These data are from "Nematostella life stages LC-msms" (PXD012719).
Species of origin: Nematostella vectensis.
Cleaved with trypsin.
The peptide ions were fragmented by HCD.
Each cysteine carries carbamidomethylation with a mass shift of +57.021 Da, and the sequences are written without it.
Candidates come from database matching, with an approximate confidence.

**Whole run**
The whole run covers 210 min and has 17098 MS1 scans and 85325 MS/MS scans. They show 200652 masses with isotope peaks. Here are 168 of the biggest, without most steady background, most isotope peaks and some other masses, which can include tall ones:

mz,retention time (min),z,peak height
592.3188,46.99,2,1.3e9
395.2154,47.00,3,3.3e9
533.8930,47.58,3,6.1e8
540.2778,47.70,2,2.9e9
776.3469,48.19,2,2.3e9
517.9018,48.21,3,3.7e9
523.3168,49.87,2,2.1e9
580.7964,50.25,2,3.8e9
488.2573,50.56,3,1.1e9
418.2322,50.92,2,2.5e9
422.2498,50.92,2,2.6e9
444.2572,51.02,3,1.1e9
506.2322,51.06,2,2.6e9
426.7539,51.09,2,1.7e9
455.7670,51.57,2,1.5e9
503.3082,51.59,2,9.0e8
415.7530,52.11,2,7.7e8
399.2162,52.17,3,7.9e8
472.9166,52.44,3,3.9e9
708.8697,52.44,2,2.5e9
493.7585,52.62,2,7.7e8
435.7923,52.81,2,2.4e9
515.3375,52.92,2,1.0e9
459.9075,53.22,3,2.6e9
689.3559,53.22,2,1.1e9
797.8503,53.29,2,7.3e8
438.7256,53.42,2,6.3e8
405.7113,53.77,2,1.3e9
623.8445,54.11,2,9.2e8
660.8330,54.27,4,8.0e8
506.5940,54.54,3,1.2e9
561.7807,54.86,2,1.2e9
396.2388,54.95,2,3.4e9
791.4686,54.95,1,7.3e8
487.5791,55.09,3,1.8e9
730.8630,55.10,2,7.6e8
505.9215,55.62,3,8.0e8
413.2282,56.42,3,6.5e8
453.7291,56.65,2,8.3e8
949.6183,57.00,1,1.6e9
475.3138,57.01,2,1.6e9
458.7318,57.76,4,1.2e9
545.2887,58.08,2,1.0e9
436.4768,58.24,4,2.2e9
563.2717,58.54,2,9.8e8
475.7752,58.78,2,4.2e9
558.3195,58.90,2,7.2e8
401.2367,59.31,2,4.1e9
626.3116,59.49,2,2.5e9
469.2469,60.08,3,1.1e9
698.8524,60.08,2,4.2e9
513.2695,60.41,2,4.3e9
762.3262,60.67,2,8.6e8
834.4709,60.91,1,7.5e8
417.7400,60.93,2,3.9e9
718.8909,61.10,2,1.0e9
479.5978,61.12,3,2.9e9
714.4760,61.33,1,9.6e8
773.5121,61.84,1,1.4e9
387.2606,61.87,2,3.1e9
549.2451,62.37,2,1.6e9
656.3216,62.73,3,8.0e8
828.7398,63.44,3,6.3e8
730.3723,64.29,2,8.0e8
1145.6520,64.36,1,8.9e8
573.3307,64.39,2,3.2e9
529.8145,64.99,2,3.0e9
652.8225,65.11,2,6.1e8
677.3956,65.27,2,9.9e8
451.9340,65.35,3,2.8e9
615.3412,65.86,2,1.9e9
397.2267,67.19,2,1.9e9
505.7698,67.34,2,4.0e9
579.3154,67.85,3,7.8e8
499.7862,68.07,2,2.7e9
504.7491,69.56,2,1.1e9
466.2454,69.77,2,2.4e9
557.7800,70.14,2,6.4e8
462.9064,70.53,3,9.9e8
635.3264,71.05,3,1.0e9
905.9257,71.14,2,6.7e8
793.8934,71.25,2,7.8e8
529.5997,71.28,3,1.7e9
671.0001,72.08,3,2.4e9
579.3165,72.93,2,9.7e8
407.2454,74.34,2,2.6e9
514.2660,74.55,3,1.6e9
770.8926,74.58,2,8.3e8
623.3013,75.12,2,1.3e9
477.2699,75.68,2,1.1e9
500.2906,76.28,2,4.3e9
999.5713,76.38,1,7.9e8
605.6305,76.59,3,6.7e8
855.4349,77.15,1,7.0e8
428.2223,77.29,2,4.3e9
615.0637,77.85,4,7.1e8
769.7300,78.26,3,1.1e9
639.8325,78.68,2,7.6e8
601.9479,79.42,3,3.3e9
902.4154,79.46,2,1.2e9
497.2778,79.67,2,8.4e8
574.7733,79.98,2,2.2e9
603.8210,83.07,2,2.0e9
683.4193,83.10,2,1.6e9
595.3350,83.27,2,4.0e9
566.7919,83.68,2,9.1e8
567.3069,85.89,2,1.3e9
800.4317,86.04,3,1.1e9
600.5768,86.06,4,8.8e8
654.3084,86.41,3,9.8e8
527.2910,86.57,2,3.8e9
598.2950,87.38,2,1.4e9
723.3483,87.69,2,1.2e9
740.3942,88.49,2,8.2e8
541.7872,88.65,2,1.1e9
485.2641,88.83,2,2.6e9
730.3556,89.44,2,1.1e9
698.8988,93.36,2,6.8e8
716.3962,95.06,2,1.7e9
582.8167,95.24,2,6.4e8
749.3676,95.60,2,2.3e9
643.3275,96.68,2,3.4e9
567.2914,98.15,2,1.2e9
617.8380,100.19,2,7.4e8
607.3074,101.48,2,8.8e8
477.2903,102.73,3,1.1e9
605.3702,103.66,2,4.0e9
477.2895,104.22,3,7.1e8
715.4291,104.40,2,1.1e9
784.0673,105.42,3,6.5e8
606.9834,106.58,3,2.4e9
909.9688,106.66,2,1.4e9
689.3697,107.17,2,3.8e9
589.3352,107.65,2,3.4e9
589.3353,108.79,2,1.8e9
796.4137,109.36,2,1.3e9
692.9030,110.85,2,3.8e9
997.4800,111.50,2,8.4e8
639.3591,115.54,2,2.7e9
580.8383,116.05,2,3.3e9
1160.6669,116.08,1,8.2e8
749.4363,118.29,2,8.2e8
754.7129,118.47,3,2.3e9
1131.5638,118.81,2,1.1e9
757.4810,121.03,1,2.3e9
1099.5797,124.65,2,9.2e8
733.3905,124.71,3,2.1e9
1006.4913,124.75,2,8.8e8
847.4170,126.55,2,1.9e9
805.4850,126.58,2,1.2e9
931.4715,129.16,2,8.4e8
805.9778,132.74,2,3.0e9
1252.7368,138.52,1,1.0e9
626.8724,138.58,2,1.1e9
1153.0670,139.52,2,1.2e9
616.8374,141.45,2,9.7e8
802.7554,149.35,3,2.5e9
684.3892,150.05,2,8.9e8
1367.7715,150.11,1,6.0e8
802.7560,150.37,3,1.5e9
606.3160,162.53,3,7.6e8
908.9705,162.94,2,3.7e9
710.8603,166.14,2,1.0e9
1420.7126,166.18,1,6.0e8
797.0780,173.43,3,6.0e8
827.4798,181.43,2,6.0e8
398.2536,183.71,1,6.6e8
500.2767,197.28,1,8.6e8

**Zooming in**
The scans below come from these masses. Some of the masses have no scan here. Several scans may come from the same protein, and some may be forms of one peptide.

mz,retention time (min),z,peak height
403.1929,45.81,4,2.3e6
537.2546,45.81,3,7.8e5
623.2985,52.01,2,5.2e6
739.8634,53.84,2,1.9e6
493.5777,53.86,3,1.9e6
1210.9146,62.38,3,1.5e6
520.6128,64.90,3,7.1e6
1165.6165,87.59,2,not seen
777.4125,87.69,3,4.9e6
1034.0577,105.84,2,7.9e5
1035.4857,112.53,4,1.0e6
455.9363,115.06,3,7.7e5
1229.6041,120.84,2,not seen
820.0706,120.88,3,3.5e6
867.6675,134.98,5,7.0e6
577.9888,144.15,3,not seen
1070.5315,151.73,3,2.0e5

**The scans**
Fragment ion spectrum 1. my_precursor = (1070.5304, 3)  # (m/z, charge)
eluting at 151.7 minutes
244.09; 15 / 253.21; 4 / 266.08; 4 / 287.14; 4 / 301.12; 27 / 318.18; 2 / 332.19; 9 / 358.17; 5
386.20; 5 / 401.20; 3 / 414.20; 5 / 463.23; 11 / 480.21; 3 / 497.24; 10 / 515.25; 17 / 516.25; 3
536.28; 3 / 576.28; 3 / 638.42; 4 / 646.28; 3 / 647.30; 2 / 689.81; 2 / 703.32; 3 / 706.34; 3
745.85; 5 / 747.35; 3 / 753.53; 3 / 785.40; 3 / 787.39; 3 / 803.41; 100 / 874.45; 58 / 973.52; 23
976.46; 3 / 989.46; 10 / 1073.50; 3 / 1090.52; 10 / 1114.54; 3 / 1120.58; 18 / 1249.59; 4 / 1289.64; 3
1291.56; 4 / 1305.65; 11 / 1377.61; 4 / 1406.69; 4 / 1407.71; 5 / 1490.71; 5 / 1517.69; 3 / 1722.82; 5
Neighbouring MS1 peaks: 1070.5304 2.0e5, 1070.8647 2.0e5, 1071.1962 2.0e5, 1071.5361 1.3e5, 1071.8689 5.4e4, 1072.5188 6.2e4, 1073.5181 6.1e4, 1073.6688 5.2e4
Candidate: DQGLTPDSLYASELLEATGQFVAPGSVMGQK (secure, 99%)
Peaks accounted for:
y3	332.19
y4	463.23
y7	706.34
y8	803.41
y9	874.45
y10	973.52
y11	1120.58
y13	1305.65
y14	1406.69
b2	244.09
b3	301.12
b4	414.20
b5	515.25
b10	1090.52
b13	1377.61
b14	1490.71
y8-H2O	785.40
b5-H2O	497.24
b10-NH3	1073.50
a4	386.20
int. TGQ	287.14
int. FVA	318.18
int. ATGQ	358.17
int. ASEL	401.20
int. PDSLYA	647.30

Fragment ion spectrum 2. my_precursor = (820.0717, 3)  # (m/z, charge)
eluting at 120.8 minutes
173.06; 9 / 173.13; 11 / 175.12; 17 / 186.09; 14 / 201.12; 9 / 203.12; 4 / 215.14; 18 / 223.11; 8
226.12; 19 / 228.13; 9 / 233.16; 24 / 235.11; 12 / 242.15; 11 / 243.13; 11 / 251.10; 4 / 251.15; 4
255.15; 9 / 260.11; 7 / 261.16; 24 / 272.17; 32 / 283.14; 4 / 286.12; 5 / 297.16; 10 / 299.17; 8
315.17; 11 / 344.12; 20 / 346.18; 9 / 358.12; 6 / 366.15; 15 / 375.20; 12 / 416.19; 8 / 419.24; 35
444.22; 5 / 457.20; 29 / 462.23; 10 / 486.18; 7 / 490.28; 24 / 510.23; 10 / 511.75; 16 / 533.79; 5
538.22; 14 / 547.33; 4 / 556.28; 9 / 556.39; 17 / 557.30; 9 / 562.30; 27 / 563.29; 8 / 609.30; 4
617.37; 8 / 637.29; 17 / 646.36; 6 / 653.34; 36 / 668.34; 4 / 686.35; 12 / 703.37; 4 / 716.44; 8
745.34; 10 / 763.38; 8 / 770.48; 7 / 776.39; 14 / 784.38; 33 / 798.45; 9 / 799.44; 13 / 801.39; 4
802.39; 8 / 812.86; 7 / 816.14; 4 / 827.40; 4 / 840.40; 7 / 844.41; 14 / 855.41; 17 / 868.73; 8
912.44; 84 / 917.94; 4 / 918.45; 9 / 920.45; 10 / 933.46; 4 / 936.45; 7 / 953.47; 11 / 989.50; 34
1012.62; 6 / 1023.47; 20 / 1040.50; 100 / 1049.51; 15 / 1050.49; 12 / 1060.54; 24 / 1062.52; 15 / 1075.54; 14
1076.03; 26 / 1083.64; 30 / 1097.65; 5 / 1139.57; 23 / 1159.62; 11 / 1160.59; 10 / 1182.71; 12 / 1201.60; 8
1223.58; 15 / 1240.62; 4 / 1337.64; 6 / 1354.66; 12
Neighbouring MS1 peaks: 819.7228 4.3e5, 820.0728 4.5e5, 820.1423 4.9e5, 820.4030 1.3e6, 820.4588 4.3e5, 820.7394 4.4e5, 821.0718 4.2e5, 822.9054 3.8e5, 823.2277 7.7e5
Candidate: FLNSLAGIQCNTVQGAMYAFPR (secure, 99%)
Peaks accounted for:
y1	175.12
y2	272.17
y3	419.24
y4	490.28
y5	653.34
y6	784.38
y7	855.41
y8	912.44
y9	1040.50
y10	1139.57
y11	1240.62
y12	1354.66
b2	261.16
b3	375.20
b4	462.23
b6	646.36
b7	703.37
y2-NH3	255.15
y9-NH3	1023.47
y11-NH3	1223.58
y12-NH3	1337.64
y14-H2O 2+	812.86
b4-H2O	444.22
b5-H2O	557.30
b7-NH3	686.35
b8-H2O	798.45
b8-NH3	799.44
a2	233.16
int. SL-CO	173.13
int. QG	186.09
int. SL	201.12
int. LN	228.13
int. YA	235.11
int. IQ	242.15
int. GAM	260.11
int. LNS-H2O	297.16
int. GIQ	299.17
int. LNS	315.17
int. AMY	366.15

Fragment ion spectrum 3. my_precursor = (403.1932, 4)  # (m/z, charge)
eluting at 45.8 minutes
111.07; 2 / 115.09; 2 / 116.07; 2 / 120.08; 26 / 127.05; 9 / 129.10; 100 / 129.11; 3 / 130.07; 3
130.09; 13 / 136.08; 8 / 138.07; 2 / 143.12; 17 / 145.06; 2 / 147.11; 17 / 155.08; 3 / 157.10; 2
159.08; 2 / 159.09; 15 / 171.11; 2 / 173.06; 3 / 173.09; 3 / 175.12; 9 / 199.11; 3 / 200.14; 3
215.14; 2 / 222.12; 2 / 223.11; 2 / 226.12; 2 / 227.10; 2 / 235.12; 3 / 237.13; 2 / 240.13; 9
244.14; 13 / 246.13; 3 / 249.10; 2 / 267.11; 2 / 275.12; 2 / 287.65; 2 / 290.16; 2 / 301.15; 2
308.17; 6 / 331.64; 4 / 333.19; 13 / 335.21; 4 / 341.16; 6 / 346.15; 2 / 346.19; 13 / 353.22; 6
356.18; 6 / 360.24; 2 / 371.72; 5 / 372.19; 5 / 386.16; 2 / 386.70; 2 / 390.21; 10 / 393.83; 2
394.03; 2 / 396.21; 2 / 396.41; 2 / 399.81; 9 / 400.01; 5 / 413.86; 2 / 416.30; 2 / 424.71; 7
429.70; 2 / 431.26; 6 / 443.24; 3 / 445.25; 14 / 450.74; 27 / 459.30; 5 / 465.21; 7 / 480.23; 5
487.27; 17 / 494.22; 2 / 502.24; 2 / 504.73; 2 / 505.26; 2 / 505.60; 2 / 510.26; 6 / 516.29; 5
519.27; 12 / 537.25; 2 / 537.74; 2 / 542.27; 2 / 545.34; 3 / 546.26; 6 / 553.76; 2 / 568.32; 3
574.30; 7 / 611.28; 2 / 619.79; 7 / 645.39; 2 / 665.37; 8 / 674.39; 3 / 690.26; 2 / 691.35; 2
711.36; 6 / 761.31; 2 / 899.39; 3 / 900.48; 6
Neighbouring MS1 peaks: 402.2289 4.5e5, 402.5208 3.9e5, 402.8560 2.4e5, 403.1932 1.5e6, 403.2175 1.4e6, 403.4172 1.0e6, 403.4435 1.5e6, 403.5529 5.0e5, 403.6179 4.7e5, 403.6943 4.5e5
Candidate: AKGDFNEHHSPGWK (secure, 99%)
Peaks accounted for:
y1	147.11
y2	333.19
y3	390.21
y4	487.27
y4 2+	244.14
y5	574.30
y5 2+	287.65
y6	711.36
y6 2+	356.18
y7 2+	424.71
y9 2+	546.26
y10 2+	619.79
b2	200.14
b4	372.19
b8	899.39
y1-H2O	129.10
y1-NH3	130.09
y8-H2O 2+	480.23
y9-H2O 2+	537.25
y9-NH3 2+	537.74
y10-NH3 2+	611.28
b3-NH3	240.13
b3-H2O 2+	120.08
int. KGD	301.15
int. PGW	341.16
imm(W)	159.09

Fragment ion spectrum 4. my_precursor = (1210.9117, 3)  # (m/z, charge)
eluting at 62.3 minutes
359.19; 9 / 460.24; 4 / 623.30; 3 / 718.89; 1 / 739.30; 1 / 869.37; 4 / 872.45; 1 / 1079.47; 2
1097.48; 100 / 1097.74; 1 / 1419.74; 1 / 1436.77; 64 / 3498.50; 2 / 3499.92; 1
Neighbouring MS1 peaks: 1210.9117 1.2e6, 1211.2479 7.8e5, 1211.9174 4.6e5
Candidate: LQRLLIGNFFM[+15.9949]SDDGEENPWFVGNGESCLLR at M+1 (outside chance, 25%)
Peaks accounted for:
y19 2+	1097.48
b12	1436.77
b12 2+	718.89
b12-NH3	1419.74

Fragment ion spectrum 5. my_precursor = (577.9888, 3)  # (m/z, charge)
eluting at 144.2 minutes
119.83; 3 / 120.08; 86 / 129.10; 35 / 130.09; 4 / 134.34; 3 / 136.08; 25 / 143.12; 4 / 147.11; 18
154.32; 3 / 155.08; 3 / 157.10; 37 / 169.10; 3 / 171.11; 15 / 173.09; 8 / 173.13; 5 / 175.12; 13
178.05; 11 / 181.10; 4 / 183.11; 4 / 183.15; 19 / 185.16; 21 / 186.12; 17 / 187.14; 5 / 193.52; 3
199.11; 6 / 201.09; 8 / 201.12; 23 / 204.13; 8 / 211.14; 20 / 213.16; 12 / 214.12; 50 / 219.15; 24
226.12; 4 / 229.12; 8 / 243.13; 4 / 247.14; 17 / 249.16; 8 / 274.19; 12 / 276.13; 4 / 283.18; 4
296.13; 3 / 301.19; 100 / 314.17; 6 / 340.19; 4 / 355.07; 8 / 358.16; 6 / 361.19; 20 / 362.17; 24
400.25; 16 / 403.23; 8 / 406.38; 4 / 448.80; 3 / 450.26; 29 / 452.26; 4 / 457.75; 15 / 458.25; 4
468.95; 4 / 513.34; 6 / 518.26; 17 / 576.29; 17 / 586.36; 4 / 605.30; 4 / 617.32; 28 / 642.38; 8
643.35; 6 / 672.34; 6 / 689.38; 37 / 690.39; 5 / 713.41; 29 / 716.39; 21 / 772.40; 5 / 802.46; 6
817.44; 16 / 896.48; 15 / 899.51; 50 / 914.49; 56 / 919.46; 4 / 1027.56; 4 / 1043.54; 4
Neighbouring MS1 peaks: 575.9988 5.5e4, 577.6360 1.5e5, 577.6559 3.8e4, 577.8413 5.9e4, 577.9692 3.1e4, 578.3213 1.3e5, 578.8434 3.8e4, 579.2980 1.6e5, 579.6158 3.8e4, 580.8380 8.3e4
Candidate: VLLGMEEFVAELVPGK at M+1 (secure, 99%)
Peaks accounted for:
y1	147.11
y2	204.13
y3	301.19
y4	400.25
y5	513.34
y6	642.38
y7	713.41
b2	213.16
b6	643.35
b7	772.40
b8	919.46
y1-H2O	129.10
y1-NH3	130.09
y2-H2O	186.12
y3-H2O	283.18
a2	185.16
int. AEL	314.17
imm(F)	120.08

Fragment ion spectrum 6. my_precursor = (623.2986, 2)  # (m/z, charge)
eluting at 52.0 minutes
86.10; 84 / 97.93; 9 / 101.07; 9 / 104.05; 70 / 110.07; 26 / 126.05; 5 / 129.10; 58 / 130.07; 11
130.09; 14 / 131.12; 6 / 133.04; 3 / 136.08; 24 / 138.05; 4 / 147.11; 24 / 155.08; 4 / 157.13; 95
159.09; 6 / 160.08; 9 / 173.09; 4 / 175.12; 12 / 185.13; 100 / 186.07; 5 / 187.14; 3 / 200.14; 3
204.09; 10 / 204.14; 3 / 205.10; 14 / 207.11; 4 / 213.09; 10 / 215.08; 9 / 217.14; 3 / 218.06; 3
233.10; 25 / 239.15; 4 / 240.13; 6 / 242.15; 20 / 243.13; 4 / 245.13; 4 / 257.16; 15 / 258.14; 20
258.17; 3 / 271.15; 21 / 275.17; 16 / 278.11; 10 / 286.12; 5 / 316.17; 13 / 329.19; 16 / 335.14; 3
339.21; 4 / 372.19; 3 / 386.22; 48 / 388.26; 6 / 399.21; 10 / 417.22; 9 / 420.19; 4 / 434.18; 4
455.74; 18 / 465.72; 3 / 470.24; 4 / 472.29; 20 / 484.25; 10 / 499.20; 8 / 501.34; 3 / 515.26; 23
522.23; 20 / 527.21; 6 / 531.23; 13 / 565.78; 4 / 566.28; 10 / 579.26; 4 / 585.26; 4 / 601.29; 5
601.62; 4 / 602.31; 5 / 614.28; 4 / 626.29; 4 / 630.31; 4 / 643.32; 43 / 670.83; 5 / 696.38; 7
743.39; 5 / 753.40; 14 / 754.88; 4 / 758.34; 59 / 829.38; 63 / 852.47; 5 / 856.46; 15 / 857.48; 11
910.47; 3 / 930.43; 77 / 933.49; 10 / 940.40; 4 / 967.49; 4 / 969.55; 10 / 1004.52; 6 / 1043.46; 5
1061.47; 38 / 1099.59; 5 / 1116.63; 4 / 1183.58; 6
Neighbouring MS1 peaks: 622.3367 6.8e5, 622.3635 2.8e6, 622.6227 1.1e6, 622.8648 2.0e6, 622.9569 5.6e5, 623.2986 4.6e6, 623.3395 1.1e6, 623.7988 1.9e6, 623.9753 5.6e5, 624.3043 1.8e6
Candidate: ALMTADQEGPGR (secure, 99%)
Peaks accounted for:
y1	175.12
y3	329.19
y4	386.22
y5	515.26
y6	643.32
y7	758.34
y8	829.38
y9	930.43
y9 2+	465.72
y10	1061.47
y10 2+	531.23
b2	185.13
b3	316.17
b4	417.22
y6-NH3	626.29
y10-H2O	1043.46
y10-H2O 2+	522.23
y11-NH3 2+	579.26
b4-H2O	399.21
b5-H2O	470.24
a2	157.13
parent-H2O 2+	614.28
int. GP	155.08
int. TA	173.09
int. MT-CO	205.10
int. MT-H2O	215.08
int. LM-CO	217.14
int. MT	233.10
int. LM	245.13
imm(L/I)	86.10
imm(Q)	101.07
imm(M)	104.05

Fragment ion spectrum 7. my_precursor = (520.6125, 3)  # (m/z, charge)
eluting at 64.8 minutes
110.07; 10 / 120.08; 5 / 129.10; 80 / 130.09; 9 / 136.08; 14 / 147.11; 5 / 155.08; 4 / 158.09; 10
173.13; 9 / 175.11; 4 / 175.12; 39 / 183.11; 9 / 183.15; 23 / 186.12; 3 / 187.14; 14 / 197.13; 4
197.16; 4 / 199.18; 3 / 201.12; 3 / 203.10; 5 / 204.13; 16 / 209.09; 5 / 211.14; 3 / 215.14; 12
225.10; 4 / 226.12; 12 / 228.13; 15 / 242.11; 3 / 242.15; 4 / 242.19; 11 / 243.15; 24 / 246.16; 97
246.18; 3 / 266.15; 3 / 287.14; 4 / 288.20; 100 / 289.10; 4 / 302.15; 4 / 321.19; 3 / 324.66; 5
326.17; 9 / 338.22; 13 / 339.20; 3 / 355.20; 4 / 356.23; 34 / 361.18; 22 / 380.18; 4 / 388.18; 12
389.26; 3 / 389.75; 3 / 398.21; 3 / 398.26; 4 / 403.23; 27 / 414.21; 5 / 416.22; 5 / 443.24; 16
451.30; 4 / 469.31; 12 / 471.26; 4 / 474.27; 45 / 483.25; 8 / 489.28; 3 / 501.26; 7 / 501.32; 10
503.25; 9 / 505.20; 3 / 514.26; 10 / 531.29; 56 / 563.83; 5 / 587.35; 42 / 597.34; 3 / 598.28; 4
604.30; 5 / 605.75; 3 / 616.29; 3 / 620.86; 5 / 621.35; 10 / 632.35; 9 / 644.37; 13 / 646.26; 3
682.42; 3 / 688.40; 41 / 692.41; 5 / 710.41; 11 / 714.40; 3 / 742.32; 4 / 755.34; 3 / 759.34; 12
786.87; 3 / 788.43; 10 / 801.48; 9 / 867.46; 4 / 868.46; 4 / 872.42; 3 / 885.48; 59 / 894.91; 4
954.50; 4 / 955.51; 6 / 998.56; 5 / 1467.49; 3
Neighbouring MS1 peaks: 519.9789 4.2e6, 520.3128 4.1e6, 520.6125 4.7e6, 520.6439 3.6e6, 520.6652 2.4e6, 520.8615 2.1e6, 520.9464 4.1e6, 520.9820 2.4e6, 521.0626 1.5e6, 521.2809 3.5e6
Candidate: KKDFSFYLVAEGR (favoured, 80%)
Peaks accounted for:
y1	175.12
y3	361.18
y5	531.29
y5 2+	266.15
y6	644.37
y8	954.50
b2 2+	129.10
y1-NH3	158.09
y4-H2O	414.21
y5-NH3	514.26
b3-NH3	355.20
imm(F)	120.08
imm(Y)	136.08

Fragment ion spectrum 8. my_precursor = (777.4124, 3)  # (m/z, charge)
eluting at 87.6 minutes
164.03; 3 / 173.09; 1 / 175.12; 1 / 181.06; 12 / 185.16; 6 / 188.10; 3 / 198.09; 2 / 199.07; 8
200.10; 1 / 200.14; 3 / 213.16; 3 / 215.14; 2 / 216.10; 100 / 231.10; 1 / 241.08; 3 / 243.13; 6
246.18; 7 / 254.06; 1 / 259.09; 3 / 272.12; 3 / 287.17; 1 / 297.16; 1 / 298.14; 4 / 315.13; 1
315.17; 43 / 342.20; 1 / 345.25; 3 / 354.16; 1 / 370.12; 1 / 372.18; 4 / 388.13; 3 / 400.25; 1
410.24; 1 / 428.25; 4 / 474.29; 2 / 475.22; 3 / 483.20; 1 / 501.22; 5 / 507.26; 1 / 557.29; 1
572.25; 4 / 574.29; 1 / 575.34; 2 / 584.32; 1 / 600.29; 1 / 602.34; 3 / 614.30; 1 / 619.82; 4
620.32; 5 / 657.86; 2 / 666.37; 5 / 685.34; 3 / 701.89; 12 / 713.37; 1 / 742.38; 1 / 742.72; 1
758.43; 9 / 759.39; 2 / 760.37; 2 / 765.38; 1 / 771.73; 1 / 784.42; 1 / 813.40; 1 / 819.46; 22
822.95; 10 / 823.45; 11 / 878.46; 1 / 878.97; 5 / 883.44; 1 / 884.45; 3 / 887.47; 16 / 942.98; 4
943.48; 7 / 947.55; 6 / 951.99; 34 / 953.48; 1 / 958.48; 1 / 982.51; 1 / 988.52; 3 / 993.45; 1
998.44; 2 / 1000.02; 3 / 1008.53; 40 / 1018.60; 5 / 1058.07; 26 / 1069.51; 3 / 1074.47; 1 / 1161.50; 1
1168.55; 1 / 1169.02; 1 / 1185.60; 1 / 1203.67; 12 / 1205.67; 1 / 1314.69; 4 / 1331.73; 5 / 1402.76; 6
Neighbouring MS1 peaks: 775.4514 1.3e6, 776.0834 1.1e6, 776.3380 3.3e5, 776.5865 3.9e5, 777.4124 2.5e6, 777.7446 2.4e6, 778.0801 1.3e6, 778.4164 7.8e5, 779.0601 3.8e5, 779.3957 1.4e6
Candidate: SQVIEEELAQGQAKPFTEVVK (secure, 99%)
Peaks accounted for:
y2	246.18
y3	345.25
y4	474.29
y5	575.34
y7	819.46
y7 2+	410.24
y8	947.55
y9	1018.60
y11	1203.67
y11 2+	602.34
y12	1331.73
y12 2+	666.37
y13	1402.76
y13 2+	701.89
y14 2+	758.43
y15 2+	822.95
y16 2+	887.47
y17 2+	951.99
y18 2+	1008.53
y19 2+	1058.07
b2	216.10
b3	315.17
b4	428.25
b5	557.29
y12-NH3	1314.69
y12-NH3 2+	657.86
y16-NH3 2+	878.97
y17-H2O 2+	942.98
y17-NH3 2+	943.48
y18-NH3 2+	1000.02
b2-H2O	198.09
b2-NH3	199.07
b3-H2O	297.16
b3-NH3	298.14
a2	188.10
a3	287.17
a4	400.25
parent-NH3 3+	771.73
int. VI-CO	185.16
int. AQ	200.10
int. AK	200.14
int. VI	213.16
int. IE-CO	215.14
int. TE	231.10
int. EE-H2O	241.08
int. IE	243.13
int. EE	259.09
int. VIE	342.20
int. IEE-H2O	354.16
int. EEE-H2O	370.12
int. IEE	372.18
int. EEE	388.13
int. PFTE	475.22
int. IEEE	501.22
int. PFTEV	574.29
y15 2+ M+1	823.45

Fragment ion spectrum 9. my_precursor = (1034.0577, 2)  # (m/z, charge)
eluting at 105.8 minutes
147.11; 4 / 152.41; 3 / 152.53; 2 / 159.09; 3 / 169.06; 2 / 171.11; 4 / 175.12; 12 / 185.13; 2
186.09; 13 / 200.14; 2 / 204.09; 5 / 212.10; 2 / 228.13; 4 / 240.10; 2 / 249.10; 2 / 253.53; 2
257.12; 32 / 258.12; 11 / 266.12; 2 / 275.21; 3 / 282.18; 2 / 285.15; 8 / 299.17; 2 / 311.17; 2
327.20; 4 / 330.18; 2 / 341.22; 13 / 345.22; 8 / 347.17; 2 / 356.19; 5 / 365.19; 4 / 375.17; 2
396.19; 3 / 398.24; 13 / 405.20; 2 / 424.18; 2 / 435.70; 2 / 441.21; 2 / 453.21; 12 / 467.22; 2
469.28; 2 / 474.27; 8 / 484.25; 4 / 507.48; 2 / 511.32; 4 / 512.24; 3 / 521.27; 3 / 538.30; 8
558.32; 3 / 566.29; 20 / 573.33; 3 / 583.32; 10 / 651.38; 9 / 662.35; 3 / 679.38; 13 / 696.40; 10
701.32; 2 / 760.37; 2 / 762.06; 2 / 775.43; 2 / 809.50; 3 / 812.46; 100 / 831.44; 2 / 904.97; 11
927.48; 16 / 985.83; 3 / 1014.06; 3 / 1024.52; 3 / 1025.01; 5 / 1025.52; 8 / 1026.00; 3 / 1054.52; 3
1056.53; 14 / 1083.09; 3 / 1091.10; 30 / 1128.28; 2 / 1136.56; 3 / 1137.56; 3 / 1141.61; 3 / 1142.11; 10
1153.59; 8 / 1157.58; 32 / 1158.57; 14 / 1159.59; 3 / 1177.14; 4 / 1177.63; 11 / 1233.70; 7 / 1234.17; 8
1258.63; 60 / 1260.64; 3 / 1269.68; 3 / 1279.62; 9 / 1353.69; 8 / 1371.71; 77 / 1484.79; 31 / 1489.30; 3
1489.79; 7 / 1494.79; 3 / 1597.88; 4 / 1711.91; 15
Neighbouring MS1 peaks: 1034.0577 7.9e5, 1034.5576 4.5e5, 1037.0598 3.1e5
Candidate: GQAVNLILTTEDPAAVEAVR (secure, 99%)
Peaks accounted for:
y1	175.12
y3	345.22
y4	474.27
y5	573.33
y8	812.46
y9	927.48
y10	1056.53
y11	1157.58
y12	1258.63
y13	1371.71
y14	1484.79
y15	1597.88
y16	1711.91
b2	186.09
b3	257.12
b4	356.19
b6	583.32
b7	696.40
b15	1494.79
y13-H2O	1353.69
b2-NH3	169.06
b3-NH3	240.10
b5-NH3	453.21
b6-NH3	566.29
b7-NH3	679.38
int. AV	171.11
int. NL-CO	200.14
int. NL	228.13
int. AVN	285.15
int. QAV	299.17
int. VNL	327.20
int. NLI	341.22
int. AVNL	398.24

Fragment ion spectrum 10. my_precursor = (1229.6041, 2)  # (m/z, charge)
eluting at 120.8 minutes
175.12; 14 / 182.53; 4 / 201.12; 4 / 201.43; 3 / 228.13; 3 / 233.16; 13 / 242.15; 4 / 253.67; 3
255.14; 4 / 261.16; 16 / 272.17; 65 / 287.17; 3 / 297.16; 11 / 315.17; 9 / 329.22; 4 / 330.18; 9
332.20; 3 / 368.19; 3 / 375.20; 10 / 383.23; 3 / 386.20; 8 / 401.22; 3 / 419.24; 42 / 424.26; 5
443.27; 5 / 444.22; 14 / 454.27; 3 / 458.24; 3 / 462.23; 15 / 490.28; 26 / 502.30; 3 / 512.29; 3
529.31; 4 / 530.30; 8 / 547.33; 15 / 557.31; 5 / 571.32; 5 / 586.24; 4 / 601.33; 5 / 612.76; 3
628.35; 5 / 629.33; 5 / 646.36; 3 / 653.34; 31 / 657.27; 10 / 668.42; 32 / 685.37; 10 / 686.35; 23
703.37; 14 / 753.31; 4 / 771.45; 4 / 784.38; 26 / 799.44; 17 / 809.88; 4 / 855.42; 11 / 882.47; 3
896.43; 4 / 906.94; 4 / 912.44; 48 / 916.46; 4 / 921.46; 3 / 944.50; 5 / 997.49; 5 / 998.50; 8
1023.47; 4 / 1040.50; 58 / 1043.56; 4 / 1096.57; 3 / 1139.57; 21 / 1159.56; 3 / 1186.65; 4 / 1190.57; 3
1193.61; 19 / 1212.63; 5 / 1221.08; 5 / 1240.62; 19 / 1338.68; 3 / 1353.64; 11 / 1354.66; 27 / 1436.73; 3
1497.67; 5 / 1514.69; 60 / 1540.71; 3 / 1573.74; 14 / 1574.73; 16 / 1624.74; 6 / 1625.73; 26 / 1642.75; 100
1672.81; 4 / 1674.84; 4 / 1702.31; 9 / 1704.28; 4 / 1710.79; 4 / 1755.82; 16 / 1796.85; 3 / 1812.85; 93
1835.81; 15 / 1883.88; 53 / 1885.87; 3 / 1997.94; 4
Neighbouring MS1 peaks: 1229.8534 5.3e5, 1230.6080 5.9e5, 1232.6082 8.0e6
The same neutral mass as scan 2, in a different charge state and at about the same time. Shared peaks include that scan's y5, y6, y7, y8, y9, y10, y11 and y12.
Candidate: FLNSLAGIQCNTVQGAMYAFPR (secure, 99%)
Peaks accounted for:
y1	175.12
y2	272.17
y3	419.24
y4	490.28
y5	653.34
y6	784.38
y7	855.42
y8	912.44
y9	1040.50
y10	1139.57
y11	1240.62
y12	1354.66
y13	1514.69
y14	1642.75
y15	1755.82
y16	1812.85
y16 2+	906.94
y17	1883.88
b2	261.16
b3	375.20
b4	462.23
b6	646.36
b7	703.37
y2-NH3	255.14
y9-NH3	1023.47
y13-NH3	1497.67
y14-H2O	1624.74
y14-NH3	1625.73
b4-H2O	444.22
b5-H2O	557.31
b6-H2O	628.35
b6-NH3	629.33
b7-H2O	685.37
b7-NH3	686.35
b8-NH3	799.44
a2	233.16
parent-NH3 2+	1221.08
int. SL	201.12
int. LN	228.13
int. IQ	242.15
int. LNS-H2O	297.16
int. LNS	315.17
int. NSLA	386.20

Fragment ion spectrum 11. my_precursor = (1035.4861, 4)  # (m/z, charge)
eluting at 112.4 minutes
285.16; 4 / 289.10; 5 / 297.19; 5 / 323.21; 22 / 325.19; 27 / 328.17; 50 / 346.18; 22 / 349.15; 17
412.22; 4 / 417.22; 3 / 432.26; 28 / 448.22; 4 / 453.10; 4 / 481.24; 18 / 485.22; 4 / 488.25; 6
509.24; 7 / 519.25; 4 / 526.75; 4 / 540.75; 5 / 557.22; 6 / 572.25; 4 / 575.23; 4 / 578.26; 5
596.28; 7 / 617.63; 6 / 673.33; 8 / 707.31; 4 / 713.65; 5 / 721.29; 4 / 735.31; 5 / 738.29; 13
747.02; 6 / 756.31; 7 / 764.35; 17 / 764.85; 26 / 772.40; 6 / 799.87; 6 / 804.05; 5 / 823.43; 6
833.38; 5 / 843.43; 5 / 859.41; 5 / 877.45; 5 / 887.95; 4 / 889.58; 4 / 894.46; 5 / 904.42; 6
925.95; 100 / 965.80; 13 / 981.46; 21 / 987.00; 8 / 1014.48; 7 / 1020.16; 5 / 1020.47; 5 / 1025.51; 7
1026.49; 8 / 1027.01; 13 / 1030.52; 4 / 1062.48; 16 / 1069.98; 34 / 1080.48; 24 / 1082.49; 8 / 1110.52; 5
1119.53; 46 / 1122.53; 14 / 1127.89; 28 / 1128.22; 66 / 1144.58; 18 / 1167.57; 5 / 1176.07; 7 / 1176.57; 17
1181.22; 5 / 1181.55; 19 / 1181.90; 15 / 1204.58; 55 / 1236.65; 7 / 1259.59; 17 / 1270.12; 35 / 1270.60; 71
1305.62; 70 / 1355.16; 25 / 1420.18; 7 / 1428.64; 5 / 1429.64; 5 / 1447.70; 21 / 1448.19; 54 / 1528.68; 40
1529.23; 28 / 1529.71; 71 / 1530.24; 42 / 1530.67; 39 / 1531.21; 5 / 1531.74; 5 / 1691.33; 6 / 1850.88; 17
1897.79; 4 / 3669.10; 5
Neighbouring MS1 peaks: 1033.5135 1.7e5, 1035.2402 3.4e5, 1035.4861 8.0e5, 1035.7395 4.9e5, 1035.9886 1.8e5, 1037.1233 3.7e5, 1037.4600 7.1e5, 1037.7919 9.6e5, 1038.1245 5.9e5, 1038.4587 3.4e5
Candidate: MTLYSCPNIYGQVAMGIVCQPPKPGDDSYALYDKER at M+2 (secure, 99%)
Peaks accounted for:
y3	432.26
y6	823.43
y6 2+	412.22
y7	894.46
y9	1144.58
y10	1259.59
y13	1528.68
y13 2+	764.85
y16	1850.88
y16 2+	925.95
y16 3+	617.63
y18 2+	1069.98
y18 3+	713.65
y19 2+	1119.53
y20 2+	1176.07
y21 2+	1204.58
y22 2+	1270.12
y23 2+	1305.62
y24 2+	1355.16
y26 2+	1447.70
y27 2+	1529.23
y30 2+	1691.33
y30 3+	1127.89
y31 3+	1181.22
b3	346.18
b4	509.24
b5	596.28
b6	756.31
b9	1080.48
b12	1428.64
y7-NH3	877.45
y12-H2O 2+	707.31
y17-NH3 2+	981.46
y19-H2O 2+	1110.52
y20-NH3 2+	1167.57
b3-H2O	328.17
b5-H2O	578.26
b6-H2O	738.29
b9-H2O	1062.48
a4	481.24
int. GQV	285.16
int. CQ	289.10
int. PPK	323.21
int. PNI	325.19
int. YGQ	349.15
int. CPNI	485.22
int. PNIY	488.25
y30 3+ M+1	1128.22
y20 2+ M+1	1176.57
y31 3+ M+1	1181.55
b12 M+1	1429.64
y26 2+ M+1	1448.19

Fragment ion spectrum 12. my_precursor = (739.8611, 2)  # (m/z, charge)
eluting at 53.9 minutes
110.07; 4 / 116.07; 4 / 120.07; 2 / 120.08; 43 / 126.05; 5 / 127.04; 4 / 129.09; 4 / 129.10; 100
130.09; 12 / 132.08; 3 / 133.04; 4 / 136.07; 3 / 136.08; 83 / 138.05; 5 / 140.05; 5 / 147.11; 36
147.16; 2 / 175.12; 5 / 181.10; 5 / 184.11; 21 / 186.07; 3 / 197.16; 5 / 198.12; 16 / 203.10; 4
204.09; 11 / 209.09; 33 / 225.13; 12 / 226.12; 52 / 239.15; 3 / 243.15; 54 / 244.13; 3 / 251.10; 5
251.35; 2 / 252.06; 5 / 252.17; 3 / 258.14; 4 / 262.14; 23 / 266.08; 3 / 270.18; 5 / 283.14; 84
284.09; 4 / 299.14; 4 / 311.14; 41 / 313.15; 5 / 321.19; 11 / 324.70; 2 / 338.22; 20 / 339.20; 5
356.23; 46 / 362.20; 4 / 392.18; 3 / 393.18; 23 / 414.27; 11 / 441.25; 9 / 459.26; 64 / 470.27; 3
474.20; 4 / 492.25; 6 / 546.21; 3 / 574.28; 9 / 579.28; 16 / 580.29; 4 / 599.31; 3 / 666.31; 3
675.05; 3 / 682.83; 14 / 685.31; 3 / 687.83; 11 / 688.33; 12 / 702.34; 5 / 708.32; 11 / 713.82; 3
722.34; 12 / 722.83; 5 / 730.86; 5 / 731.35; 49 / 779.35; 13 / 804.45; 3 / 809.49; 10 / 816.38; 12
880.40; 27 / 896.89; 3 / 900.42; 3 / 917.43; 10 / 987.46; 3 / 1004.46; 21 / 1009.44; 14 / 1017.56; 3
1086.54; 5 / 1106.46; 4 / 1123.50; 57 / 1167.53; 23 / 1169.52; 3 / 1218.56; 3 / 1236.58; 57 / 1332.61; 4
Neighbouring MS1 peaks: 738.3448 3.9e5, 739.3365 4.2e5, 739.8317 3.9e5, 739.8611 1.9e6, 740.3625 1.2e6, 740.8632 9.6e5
Candidate: NKLNETAESVMDK (secure, 99%)
Peaks accounted for:
y1	147.11
y2	262.14
y3	393.18
y4	492.25
y5	579.28
y6	708.32
y7	779.35
y8	880.40
y9	1009.44
y10	1123.50
y11	1236.58
y12 2+	682.83
b2	243.15
b3	356.23
b4	470.27
b5	599.31
b9	987.46
b10	1086.54
b12	1332.61
y1-H2O	129.10
y1-NH3	130.09
y2-H2O	244.13
y10-NH3	1106.46
y11-H2O	1218.56
b2-H2O	225.13
b2-NH3	226.12
b3-H2O	338.22
b3-NH3	339.20
parent-H2O 2+	730.86
parent-NH3 2+	731.35

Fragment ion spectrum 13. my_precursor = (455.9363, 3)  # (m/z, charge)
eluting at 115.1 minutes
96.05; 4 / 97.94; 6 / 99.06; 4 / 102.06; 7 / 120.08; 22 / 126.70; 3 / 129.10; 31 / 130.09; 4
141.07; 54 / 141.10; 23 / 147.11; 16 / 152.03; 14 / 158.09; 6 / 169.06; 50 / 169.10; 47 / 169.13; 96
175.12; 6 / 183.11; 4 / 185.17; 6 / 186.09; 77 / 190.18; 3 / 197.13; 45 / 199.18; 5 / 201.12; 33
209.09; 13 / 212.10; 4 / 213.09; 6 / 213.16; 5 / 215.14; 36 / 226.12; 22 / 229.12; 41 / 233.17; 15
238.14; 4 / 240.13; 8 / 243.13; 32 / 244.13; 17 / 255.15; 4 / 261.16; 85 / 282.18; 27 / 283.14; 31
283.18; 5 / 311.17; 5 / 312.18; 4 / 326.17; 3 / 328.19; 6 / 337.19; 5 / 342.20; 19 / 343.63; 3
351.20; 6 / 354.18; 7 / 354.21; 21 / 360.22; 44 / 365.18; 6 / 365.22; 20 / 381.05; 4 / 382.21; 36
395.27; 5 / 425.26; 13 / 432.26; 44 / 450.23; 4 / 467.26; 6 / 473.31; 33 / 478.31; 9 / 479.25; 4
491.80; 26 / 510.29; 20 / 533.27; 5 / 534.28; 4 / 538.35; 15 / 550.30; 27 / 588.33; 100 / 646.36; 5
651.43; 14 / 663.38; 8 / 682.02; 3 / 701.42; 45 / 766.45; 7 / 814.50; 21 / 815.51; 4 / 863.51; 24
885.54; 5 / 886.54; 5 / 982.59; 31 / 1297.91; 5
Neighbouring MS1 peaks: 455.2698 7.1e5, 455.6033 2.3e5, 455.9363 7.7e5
Candidate: LELFPDLLIHR (probable, 90%)
Peaks accounted for:
y1	175.12
y2	312.18
y3	425.26
y4	538.35
y5	651.43
y6	766.45
y7	863.51
y7 2+	432.26
b2	243.13
y1-NH3	158.09
a2	215.14
imm(E)	102.06
imm(F)	120.08

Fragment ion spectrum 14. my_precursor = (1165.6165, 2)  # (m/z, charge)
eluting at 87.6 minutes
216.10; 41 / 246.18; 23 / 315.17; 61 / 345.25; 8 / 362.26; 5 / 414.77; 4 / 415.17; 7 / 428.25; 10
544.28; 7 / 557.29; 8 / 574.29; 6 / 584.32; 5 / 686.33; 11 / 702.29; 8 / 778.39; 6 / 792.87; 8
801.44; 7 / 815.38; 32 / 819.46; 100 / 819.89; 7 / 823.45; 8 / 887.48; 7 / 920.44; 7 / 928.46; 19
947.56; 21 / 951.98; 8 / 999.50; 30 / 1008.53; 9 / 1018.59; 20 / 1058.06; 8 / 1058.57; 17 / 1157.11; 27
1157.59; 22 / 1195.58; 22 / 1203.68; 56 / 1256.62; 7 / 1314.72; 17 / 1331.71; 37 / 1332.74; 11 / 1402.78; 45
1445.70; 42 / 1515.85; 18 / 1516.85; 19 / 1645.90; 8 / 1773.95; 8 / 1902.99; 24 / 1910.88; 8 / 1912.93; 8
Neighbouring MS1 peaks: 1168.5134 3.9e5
The same neutral mass as scan 8, in a different charge state and at about the same time. The peaks in common include scan 8's y9, y11, y12, y13, y16 2+, y17 2+, y18 2+ and y19 2+.
Candidate: SQVIEEELAQGQAKPFTEVVK (secure, 99%)
Peaks accounted for:
y2	246.18
y3	345.25
y7	819.46
y8	947.56
y9	1018.59
y11	1203.68
y12	1331.71
y13	1402.78
y14	1515.85
y16	1773.95
y16 2+	887.48
y17	1902.99
y17 2+	951.98
y18 2+	1008.53
y19 2+	1058.06
b2	216.10
b3	315.17
b4	428.25
b5	557.29
b6	686.33
b7	815.38
b8	928.46
b9	999.50
y7-H2O	801.44
y12-NH3	1314.72
parent-NH3 2+	1157.11
int. PFTEV	574.29
y19 2+ M+1	1058.57
y14 M+1	1516.85

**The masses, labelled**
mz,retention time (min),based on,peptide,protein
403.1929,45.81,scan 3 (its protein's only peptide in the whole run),AKGDFNEHHSPGWK,Anticodon-binding domain-containing protein (A7SPW1) (rests on one peptide)
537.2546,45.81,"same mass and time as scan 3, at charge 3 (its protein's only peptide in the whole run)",AKGDFNEHHSPGWK,Anticodon-binding domain-containing protein (A7SPW1) (rests on one peptide)
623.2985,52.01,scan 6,ALMTADQEGPGR,alanine transaminase (A7SLG7)
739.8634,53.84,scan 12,NKLNETAESVMDK,Non-canonical purine NTP phosphatase/PRRC1 domain-containing protein (A7SBY1)
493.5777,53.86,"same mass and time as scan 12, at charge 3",NKLNETAESVMDK,Non-canonical purine NTP phosphatase/PRRC1 domain-containing protein (A7SBY1)
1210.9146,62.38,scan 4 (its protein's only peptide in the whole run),LQRLLIGNFFM[+15.9949]SDDGEENPWFVGNGESCLLR at M+1 (only a guess),"HECT-type E3 ubiquitin transferase (A7SGI6), if the peptide is right (rests on one peptide)"
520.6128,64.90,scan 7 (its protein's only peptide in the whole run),KKDFSFYLVAEGR (uncertain),"PH domain-containing protein (A7RQD9), if the peptide is right (rests on one peptide)"
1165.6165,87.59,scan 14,SQVIEEELAQGQAKPFTEVVK,alanine transaminase (A7SLG7)
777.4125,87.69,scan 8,SQVIEEELAQGQAKPFTEVVK,alanine transaminase (A7SLG7)
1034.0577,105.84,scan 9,GQAVNLILTTEDPAAVEAVR,Non-canonical purine NTP phosphatase/PRRC1 domain-containing protein (A7SBY1)
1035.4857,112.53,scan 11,MTLYSCPNIYGQVAMGIVCQPPKPGDDSYALYDKER at M+2,alanine transaminase (A7SLG7)
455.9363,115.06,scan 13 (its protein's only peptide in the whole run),LELFPDLLIHR,HECT-type E3 ubiquitin transferase (A7SGI6) (rests on one peptide)
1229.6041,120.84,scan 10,FLNSLAGIQCNTVQGAMYAFPR,alanine transaminase (A7SLG7)
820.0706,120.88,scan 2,FLNSLAGIQCNTVQGAMYAFPR,alanine transaminase (A7SLG7)
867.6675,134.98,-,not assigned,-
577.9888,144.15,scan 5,VLLGMEEFVAELVPGK at M+1,Non-canonical purine NTP phosphatase/PRRC1 domain-containing protein (A7SBY1)
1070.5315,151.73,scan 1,DQGLTPDSLYASELLEATGQFVAPGSVMGQK,alanine transaminase (A7SLG7)

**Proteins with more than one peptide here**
- Scans 1, 2, 6, 8, 10, 11 and 14: 5 peptides of alanine transaminase (NEMVEDRAFT_v1g235651, A7SLG7). These scans cover residues 39-59, 163-174, 338-373, 390-411 and 424-454 of its 491 residues.
- Scans 5, 9 and 12: 3 peptides of Non-canonical purine NTP phosphatase/PRRC1 domain-containing protein (NEMVEDRAFT_v1g112761, A7SBY1). These scans cover residues 36-55, 108-123 and 217-229 of its 233 residues.